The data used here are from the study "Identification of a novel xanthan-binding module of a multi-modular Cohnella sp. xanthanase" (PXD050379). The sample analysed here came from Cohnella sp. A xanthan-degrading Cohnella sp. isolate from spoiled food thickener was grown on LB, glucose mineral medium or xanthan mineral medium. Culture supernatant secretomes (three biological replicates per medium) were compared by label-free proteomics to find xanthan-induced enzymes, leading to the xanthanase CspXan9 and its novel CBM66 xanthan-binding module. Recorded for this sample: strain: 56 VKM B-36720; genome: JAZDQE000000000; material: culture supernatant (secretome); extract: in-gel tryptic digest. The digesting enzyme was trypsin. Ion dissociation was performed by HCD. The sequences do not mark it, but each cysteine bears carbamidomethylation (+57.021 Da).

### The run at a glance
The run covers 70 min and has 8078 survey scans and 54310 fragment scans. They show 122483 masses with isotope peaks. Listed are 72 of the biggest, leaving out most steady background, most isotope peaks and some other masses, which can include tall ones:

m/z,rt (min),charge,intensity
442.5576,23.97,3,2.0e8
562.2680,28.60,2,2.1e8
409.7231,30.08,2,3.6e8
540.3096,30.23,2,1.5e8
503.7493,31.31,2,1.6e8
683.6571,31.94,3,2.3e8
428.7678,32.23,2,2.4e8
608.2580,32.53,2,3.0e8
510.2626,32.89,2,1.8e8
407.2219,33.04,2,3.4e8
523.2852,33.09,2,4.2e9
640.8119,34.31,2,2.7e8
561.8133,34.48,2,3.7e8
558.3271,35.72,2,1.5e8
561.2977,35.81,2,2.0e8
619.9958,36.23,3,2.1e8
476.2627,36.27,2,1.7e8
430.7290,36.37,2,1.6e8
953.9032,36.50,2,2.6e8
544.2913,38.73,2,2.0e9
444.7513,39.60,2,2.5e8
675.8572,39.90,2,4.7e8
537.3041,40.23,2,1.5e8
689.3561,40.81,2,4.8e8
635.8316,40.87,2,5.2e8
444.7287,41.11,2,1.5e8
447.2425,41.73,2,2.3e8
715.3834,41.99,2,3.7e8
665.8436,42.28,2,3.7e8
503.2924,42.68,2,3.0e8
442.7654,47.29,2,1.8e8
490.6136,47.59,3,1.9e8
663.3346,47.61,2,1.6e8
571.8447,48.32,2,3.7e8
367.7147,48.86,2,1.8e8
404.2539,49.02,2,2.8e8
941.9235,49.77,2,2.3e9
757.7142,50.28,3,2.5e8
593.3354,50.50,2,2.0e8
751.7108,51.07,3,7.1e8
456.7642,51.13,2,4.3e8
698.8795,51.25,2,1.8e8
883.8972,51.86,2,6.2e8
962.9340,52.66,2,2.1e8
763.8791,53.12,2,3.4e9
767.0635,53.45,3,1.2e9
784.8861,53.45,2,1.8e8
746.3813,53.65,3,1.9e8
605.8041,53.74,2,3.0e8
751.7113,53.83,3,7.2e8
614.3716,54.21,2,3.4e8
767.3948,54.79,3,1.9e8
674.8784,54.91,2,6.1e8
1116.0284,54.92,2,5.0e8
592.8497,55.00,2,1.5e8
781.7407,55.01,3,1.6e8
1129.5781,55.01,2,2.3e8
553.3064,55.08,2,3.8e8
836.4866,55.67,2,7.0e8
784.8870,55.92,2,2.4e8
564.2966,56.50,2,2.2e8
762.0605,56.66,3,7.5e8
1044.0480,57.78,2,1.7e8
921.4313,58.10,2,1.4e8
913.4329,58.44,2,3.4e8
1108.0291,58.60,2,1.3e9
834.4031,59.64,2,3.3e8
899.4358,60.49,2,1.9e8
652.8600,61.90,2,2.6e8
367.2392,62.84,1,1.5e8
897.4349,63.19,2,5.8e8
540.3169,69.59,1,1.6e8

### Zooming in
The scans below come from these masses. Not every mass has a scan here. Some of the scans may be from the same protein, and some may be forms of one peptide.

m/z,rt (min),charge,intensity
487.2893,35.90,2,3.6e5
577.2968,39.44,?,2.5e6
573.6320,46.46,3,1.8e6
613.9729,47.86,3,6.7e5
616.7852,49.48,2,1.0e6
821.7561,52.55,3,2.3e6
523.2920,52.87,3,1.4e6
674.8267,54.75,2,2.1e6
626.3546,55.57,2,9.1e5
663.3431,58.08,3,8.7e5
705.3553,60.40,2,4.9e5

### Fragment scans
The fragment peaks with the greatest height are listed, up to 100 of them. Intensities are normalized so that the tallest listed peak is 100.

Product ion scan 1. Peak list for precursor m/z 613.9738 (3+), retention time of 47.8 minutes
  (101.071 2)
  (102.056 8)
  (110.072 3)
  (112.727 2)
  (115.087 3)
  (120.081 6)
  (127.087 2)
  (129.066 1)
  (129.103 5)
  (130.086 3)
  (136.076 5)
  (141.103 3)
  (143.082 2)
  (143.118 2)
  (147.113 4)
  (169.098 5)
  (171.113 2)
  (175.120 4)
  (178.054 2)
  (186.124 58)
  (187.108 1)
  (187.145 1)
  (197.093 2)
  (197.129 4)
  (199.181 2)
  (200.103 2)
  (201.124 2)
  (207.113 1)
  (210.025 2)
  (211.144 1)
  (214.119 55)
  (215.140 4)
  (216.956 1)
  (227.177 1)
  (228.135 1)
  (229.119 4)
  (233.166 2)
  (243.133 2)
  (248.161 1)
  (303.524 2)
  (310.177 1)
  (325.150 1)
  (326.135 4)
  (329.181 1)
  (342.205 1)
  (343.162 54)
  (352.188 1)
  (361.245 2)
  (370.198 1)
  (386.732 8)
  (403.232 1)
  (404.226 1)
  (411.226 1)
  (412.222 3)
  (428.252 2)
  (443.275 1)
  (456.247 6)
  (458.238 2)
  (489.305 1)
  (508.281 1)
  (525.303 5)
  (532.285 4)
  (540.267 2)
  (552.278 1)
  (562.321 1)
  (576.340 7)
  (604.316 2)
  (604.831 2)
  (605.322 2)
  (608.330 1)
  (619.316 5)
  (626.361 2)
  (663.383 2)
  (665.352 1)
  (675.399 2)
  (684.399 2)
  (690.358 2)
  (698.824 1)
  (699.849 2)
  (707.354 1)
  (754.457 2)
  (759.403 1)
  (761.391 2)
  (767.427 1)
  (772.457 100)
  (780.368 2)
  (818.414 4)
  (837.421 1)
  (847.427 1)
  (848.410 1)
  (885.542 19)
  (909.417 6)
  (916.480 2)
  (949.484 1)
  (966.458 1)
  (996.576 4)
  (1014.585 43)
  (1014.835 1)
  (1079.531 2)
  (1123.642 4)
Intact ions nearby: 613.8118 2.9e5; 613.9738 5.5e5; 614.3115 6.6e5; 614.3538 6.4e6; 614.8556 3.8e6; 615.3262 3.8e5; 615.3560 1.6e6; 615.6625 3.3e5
Interpretation: RMTYLDEIGAASGAAASR - 0.90
Protein: Response regulator transcription factor (KB449_35755, A0ABT6TUW5, Cohnella hashimotonis)
Fragment annotation: imm. E at 102.056 | b_7 at 909.417 | y_7 at 619.316 | imm. Y at 136.076 | y_10 at 818.414 | y_6 at 532.285 | y_1 at 175.120 | b_9 2+ at 540.267 | y_8 at 690.358 | b_6 at 780.368 | y_5-NH3 at 458.238 | b_9 at 1079.531 | y_9 at 761.391 | y_4 at 404.226 | b_5 at 665.352

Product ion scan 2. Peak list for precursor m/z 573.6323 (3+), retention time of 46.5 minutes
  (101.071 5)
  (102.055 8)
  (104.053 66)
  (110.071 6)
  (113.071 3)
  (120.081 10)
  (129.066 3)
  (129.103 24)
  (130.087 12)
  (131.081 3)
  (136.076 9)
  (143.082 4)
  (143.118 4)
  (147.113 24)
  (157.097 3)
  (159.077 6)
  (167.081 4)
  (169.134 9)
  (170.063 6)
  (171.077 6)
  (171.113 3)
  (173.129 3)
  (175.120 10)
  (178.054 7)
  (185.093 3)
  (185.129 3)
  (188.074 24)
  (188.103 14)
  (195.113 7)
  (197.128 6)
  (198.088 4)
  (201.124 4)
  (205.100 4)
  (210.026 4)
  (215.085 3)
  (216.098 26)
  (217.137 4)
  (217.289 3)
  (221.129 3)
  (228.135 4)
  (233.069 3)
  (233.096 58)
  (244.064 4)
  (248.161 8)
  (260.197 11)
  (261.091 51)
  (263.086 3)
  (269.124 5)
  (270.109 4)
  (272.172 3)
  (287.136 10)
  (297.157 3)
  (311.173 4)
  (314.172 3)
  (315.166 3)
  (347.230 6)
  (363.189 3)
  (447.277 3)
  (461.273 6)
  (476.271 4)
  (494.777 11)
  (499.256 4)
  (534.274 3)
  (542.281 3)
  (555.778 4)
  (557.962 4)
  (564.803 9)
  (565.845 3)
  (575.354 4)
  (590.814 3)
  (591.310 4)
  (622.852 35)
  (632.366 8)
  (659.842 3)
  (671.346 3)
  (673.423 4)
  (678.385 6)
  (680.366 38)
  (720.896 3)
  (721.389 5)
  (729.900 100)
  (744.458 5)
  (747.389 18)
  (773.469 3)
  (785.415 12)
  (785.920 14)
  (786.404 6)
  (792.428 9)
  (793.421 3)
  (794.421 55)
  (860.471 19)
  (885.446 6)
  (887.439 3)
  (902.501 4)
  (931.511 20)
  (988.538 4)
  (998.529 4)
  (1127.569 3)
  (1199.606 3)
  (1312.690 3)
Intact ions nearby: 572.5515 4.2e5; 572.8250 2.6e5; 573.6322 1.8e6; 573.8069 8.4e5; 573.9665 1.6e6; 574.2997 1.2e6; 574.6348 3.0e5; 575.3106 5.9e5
Interpretation: MEVDDRTQAVINSIK - 0.99
Protein: Response regulator transcription factor (KB449_35755, A0ABT6TUW5, Cohnella hashimotonis)
Fragment annotation: y_13 2+ at 729.900 | imm. M at 104.053 | a_2 at 233.096 | y_14 2+ at 794.421 | b_2 at 261.091 | y_12 2+ at 680.366 | y_11 2+ at 622.852 | y_1 at 147.113 | y_1-H2O at 129.103 | y_14-H2O 2+ iso1 at 785.920 | y_14-H2O 2+ at 785.415 | y_1-NH3 at 130.087 | y_2 at 260.197 | imm. E at 102.055 | y_4 at 461.273 | y_3 at 347.230 | imm. Q at 101.071 | y_13-NH3 2+ at 721.389 | y_7 at 744.458 | int. IN at 228.135 | y_6 at 673.423 | int. SI at 201.124 | int. AV-CO at 143.118 | int. SI-CO at 173.129 | int. INS at 315.166 | int. AV at 171.113 | int. INS-H2O at 297.157 | y_13-H2O 2+ at 720.896

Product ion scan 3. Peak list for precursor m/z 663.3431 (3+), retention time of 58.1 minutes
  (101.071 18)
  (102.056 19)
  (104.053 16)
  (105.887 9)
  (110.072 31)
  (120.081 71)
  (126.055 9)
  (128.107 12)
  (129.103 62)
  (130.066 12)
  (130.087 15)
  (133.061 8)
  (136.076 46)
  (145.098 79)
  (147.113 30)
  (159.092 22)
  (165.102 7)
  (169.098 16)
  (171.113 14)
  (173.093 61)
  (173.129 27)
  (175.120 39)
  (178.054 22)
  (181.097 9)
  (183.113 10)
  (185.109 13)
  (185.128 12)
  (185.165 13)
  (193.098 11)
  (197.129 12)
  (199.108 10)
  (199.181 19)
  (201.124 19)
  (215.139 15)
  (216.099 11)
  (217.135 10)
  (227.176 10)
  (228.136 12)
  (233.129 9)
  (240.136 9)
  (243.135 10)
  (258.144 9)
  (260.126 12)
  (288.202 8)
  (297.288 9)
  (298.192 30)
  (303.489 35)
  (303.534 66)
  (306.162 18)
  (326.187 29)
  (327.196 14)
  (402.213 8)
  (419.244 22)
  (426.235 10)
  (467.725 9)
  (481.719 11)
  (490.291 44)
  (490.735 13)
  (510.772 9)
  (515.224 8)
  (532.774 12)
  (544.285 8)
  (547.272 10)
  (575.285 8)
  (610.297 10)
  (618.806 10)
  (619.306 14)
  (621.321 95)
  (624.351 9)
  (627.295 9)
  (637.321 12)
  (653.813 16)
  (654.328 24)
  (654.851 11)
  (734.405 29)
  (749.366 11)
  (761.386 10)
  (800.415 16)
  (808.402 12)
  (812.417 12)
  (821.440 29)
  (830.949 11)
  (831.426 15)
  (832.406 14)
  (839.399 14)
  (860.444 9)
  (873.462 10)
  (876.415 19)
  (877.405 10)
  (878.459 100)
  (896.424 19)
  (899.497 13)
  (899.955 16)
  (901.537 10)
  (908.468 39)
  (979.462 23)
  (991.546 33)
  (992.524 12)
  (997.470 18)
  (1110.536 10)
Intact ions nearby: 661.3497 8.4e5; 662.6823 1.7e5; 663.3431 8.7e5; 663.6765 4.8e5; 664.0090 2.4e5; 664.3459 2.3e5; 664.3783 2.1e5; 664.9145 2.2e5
Interpretation: TASITHNNGTLGALM[Oxidation]ALMR - 0.99
Protein: ABC transporter substrate-binding protein (KB449_32955, A0ABT6TSF5, Cohnella hashimotonis)
Fragment annotation: y_8 at 878.459 | a_2 at 145.098 | b_2 at 173.093 | y_1 at 175.120 | y_17 2+ at 908.468 | y_9 at 991.546 | imm. H at 110.072 | y_7 at 821.440 | b_10-H2O at 979.462 | y_3 at 419.244 | b_9 at 896.424 | b_10 at 997.470 | y_2 at 306.162 | y_17-NH3 2+ at 899.955 | imm. M at 104.053 | b_8 at 839.399 | b_3 at 260.126 | y_15 2+ at 808.402 | y_5 at 637.321 | y_14-NH3 2+ at 749.366 | b_11-NH3 2+ at 547.272 | b_12-H2O 2+ at 575.285 | y_3-NH3 at 402.213

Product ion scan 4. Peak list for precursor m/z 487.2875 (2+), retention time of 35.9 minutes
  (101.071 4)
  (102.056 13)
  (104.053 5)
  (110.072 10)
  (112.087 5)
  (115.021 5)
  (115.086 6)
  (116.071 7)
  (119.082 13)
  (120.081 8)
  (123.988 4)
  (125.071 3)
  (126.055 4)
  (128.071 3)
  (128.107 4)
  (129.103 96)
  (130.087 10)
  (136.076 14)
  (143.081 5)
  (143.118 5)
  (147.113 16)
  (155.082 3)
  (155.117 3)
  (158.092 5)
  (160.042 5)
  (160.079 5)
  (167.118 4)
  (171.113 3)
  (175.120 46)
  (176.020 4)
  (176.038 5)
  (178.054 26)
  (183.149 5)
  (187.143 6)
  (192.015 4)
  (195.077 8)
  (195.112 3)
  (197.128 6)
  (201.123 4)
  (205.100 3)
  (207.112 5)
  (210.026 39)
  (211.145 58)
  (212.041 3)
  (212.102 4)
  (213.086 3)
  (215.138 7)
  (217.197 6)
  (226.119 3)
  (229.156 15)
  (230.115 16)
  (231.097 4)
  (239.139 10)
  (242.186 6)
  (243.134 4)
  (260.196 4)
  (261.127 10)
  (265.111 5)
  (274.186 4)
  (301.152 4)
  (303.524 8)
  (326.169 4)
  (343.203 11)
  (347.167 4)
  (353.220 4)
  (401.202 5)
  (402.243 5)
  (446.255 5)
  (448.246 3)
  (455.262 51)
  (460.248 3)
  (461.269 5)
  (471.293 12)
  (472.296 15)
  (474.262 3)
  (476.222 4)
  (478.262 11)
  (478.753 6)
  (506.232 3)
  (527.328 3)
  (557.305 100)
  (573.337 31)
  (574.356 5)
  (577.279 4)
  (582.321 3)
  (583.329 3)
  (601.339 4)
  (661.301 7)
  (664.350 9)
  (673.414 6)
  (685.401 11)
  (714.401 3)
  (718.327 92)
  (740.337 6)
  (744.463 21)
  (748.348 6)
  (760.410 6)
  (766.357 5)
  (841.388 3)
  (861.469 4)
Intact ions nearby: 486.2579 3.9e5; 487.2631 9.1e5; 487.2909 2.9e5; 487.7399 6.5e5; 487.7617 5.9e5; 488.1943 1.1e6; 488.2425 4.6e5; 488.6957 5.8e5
Compared with scan 2, the neutral mass is about 745.31 Da lighter. Recurring here: that scan's y_1, y_2, y_4, y_6 and y_7.
Interpretation: TQAVINSIK - 0.85
Protein: Response regulator transcription factor (KB449_35755, A0ABT6TUW5, Cohnella hashimotonis)
Fragment annotation: y_1-H2O at 129.103 | y_7 at 744.463 | y_1 at 147.113 | b_2 at 230.115 | y_1-NH3 at 130.087 | y_2-H2O at 242.186 | y_6 at 673.414 | y_4 at 461.269 | y_5 at 574.356 | imm. Q at 101.071 | y_2 at 260.196 | b_2-H2O at 212.102 | b_3 at 301.152 | b_2-NH3 at 213.086

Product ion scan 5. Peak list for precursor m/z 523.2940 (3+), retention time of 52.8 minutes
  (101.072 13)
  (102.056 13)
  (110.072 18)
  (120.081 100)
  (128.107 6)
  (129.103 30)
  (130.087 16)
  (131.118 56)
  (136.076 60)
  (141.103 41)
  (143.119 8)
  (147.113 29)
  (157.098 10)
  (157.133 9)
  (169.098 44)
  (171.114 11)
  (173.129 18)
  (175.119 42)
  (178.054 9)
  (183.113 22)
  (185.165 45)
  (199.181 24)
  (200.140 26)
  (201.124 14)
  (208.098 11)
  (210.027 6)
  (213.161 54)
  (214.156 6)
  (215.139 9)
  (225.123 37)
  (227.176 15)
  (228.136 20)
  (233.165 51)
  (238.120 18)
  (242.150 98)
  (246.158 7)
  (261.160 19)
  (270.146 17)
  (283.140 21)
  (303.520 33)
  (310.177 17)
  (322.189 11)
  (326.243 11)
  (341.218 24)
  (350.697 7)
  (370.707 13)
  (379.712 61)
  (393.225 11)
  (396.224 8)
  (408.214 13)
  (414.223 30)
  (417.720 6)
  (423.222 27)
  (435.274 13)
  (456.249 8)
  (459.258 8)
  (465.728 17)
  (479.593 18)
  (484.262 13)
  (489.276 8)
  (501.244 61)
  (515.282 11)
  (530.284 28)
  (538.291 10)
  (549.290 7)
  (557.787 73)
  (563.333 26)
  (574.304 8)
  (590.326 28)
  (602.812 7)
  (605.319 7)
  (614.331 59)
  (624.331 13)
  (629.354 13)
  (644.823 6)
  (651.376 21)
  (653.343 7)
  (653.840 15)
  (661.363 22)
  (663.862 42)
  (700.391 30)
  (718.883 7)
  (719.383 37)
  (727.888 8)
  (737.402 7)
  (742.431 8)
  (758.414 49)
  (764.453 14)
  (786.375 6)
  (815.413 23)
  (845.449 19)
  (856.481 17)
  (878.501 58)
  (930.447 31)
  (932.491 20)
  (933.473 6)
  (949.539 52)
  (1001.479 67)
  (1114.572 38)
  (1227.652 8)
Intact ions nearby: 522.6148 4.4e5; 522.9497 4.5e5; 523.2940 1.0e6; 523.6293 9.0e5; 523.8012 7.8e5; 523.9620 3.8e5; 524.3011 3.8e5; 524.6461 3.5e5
Interpretation: IQVLLADDHQLFR - 0.99
Protein: Response regulator transcription factor (KB449_35755, A0ABT6TUW5, Cohnella hashimotonis)
Fragment annotation: imm. F at 120.081 | b_2 at 242.150 | y_9 2+ at 557.787 | y_8 at 1001.479 | y_8 2+ at 501.244 | y_10 2+ at 614.331 | y_11 2+ at 663.862 | y_1 at 175.119 | y_9 at 1114.572 | y_12-NH3 2+ at 719.383 | b_2-NH3 at 225.123 | y_7 at 930.447 | y_5 at 700.391 | y_4 at 563.333 | b_3 at 341.218 | y_6 at 815.413 | imm. H at 110.072 | y_7 2+ at 465.728 | y_3 at 435.274 | y_6 2+ at 408.214 | imm. Q at 101.072 | y_2 at 322.189 | int. VLL at 326.243 | y_10 at 1227.652 | y_12 2+ at 727.888 | y_5 2+ at 350.697 | y_12-H2O 2+ at 718.883 | y_10-H2O 2+ at 605.319 | a_2 at 214.156
Looks chimeric with: LSSPATLNSR (2+), giving b_2 at 201.124 | b_5 at 456.249 | y_4 at 489.276 | y_5 at 590.326 | y_6 at 661.363 | y_7 at 758.414 | y_8 at 845.449

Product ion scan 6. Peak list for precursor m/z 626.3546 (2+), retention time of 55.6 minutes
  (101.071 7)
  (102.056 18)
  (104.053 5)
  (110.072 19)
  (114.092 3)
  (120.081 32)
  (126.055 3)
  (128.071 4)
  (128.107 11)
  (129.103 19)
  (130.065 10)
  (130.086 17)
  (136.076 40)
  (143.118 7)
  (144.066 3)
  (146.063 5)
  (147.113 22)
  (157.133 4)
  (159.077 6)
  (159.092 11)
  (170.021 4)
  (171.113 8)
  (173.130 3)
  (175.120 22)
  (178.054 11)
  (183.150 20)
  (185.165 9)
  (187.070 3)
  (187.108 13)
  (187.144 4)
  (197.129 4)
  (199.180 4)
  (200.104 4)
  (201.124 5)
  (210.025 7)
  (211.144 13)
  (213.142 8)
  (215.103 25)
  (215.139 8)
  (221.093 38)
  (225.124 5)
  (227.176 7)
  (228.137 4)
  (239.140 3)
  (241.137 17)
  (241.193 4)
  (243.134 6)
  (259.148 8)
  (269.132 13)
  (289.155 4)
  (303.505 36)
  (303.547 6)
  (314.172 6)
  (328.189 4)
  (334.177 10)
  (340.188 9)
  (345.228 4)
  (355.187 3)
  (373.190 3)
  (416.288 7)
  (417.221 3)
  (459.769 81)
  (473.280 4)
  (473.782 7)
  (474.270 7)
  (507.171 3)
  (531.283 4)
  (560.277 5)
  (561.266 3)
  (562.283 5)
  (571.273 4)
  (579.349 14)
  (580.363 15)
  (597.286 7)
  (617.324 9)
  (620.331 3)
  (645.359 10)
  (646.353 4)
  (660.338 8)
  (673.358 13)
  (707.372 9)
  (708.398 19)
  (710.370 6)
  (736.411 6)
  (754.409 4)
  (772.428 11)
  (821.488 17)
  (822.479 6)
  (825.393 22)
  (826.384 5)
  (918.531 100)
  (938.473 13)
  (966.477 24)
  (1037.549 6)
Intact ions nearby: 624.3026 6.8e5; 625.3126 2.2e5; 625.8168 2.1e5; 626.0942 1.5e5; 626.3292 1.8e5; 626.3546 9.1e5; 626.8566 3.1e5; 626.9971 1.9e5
Interpretation: YGIPLEYGLVK - 0.99
Protein: ABC transporter substrate-binding protein (KB449_32955, A0ABT6TSF5, Cohnella hashimotonis)
Fragment annotation: y_8 at 918.531 | y_8 2+ at 459.769 | imm. Y at 136.076 | b_2 at 221.093 | y_1 at 147.113 | y_6 at 708.398 | y_1-H2O at 129.103 | imm. E at 102.056 | y_1-NH3 at 130.086 | y_5 at 579.349 | b_6 at 673.358 | b_3 at 334.177 | a_6 at 645.359 | int. PLE at 340.188 | y_4 at 416.288 | int. PLEYG at 560.277

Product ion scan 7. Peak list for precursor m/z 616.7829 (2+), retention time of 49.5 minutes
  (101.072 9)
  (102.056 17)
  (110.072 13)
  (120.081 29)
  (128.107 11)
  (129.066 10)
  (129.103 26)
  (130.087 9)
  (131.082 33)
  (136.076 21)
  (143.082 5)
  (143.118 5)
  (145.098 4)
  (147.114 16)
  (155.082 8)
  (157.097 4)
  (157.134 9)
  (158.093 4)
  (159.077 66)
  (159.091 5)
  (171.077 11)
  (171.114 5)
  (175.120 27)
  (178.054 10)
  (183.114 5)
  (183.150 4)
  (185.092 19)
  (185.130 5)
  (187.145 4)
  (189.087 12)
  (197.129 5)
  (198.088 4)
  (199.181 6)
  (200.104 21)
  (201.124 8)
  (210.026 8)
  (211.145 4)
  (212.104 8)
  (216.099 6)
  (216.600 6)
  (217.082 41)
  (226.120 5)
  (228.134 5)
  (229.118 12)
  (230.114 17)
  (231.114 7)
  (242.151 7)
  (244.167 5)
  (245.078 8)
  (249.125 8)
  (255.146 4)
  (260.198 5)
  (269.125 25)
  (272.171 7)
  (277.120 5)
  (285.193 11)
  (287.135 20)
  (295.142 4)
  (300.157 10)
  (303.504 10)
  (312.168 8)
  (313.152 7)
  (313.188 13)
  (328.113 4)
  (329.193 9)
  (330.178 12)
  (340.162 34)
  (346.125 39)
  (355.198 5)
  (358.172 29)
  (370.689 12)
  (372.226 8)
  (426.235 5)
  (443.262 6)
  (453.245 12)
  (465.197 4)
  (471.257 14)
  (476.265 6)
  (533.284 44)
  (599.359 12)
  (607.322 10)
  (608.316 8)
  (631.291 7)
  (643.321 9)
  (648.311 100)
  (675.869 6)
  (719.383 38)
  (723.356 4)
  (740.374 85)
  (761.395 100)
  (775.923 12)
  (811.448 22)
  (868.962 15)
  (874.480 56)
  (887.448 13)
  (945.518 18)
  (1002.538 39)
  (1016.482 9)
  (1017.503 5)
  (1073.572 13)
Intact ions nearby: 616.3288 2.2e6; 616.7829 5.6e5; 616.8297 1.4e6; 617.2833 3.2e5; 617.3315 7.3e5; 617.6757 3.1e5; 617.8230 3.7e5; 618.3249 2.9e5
Interpretation: unknown

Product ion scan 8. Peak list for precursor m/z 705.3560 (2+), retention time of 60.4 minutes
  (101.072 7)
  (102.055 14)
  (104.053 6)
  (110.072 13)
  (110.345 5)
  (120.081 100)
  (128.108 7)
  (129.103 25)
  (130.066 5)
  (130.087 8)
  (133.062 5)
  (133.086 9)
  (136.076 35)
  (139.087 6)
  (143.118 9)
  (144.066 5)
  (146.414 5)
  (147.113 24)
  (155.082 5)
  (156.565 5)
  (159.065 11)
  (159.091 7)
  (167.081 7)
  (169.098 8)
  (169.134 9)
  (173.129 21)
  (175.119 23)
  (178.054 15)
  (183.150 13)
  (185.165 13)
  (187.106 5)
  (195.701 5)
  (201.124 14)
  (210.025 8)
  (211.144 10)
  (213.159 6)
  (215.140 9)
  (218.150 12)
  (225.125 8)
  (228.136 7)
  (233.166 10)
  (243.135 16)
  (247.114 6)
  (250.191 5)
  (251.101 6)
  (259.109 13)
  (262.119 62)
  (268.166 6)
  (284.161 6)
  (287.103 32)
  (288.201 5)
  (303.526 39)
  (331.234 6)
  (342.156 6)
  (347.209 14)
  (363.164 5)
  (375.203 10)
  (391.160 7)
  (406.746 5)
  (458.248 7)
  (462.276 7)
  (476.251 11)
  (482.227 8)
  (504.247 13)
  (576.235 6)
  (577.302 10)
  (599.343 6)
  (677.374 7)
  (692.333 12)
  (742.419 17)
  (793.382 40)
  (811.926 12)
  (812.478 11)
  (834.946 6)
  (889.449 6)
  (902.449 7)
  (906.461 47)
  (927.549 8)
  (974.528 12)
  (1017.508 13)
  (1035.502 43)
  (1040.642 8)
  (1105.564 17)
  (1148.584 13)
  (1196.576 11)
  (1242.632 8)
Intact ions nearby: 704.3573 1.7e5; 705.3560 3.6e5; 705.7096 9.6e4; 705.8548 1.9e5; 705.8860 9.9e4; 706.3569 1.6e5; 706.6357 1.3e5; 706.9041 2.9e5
Interpretation: GGFLELTDDMLAK - 0.99
Protein: ABC transporter substrate-binding protein (KB449_32955, A0ABT6TSF5, Cohnella hashimotonis)
Fragment annotation: imm. F at 120.081 | b_3 at 262.119 | y_8 at 906.461 | y_9 at 1035.502 | y_7 at 793.382 | y_1-H2O at 129.103 | y_1 at 147.113 | a_4 at 347.209 | imm. E at 102.055 | y_2-NH3 at 201.124 | y_10 at 1148.584 | b_5 at 504.247 | y_2 at 218.150 | y_6 at 692.333 | a_5 at 476.251 | b_4 at 375.203 | y_5 at 577.302 | y_1-NH3 at 130.087 | y_4 at 462.276 | imm. M at 104.053 | y_3 at 331.234

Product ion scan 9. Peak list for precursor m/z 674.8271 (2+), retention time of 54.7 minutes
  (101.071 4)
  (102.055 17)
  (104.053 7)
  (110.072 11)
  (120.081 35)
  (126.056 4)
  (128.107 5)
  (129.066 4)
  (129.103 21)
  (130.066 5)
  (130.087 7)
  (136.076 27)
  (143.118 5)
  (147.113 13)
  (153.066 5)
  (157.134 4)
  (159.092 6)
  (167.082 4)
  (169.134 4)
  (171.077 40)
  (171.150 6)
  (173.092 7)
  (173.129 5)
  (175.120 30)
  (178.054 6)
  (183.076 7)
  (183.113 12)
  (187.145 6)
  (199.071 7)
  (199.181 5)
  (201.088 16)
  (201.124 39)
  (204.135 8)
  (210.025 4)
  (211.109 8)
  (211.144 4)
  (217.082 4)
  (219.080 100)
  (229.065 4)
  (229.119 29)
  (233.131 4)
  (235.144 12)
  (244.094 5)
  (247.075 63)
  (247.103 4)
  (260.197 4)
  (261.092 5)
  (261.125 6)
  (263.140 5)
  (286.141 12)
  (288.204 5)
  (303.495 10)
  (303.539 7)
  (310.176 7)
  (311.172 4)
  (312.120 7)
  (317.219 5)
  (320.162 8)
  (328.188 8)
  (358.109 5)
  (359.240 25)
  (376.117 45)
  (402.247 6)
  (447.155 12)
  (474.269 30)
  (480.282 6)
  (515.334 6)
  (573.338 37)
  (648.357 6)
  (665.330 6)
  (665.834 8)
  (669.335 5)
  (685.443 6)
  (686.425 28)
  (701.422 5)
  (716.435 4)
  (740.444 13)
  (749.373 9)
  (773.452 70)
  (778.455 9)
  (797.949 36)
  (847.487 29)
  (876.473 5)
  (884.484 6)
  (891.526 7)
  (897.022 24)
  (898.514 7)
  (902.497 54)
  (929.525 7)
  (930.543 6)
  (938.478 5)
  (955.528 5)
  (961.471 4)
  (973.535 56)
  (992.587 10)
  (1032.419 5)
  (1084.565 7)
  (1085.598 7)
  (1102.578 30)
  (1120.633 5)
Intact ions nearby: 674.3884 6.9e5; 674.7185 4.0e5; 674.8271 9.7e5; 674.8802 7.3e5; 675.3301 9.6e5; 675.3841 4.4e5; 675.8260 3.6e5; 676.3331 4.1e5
Interpretation: DMEAESLVDAIR - 0.99
Protein: Response regulator transcription factor (KB449_35755, A0ABT6TUW5, Cohnella hashimotonis)
Fragment annotation: a_2 at 219.080 | y_7 at 773.452 | b_2 at 247.075 | y_9 at 973.535 | y_8 at 902.497 | b_3 at 376.117 | int. SL at 201.124 | y_5 at 573.338 | y_4 at 474.269 | y_10 at 1102.578 | y_1 at 175.120 | y_6 at 686.425 | y_3 at 359.240 | imm. E at 102.055 | int. EA at 201.088 | b_4 at 447.155 | int. SL-H2O at 183.113 | int. VDA at 286.141 | int. LVD at 328.188 | int. EA-CO at 173.092 | int. EA-H2O at 183.076 | imm. M at 104.053 | int. ES-H2O at 199.071 | y_10-H2O at 1084.565 | y_8-H2O at 884.484 | b_3-H2O at 358.109 | y_2 at 288.204 | int. SL-CO at 173.129 | y_9-H2O at 955.528 | int. ME at 261.092 | b_2-H2O at 229.065 | int. ES at 217.082

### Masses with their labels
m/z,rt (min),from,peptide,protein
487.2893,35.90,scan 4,TQAVINSIK,Response regulator transcription factor (A0ABT6TUW5)
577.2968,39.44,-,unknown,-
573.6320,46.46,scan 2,MEVDDRTQAVINSIK,Response regulator transcription factor (A0ABT6TUW5)
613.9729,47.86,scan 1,RMTYLDEIGAASGAAASR,Response regulator transcription factor (A0ABT6TUW5)
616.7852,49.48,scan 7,unknown,-
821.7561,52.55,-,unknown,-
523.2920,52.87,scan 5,IQVLLADDHQLFR,Response regulator transcription factor (A0ABT6TUW5)
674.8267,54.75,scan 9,DMEAESLVDAIR,Response regulator transcription factor (A0ABT6TUW5)
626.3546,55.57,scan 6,YGIPLEYGLVK,ABC transporter substrate-binding protein (A0ABT6TSF5)
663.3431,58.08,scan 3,TASITHNNGTLGALM[Oxidation]ALMR,ABC transporter substrate-binding protein (A0ABT6TSF5)
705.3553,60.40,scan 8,GGFLELTDDMLAK,ABC transporter substrate-binding protein (A0ABT6TSF5)

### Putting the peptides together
- Scans 1, 2, 4, 5 and 9: 5 peptides of Response regulator transcription factor (KB449_35755, A0ABT6TUW5, Cohnella hashimotonis). These scans cover residues 14-26, 117-128, 151-168 and 224-238 of its 244 residues.
- Scans 3, 6 and 8: 3 peptides of ABC transporter substrate-binding protein (KB449_32955, A0ABT6TSF5, Cohnella hashimotonis). These scans cover residues 146-158, 322-340 and 487-497 of its 533 residues.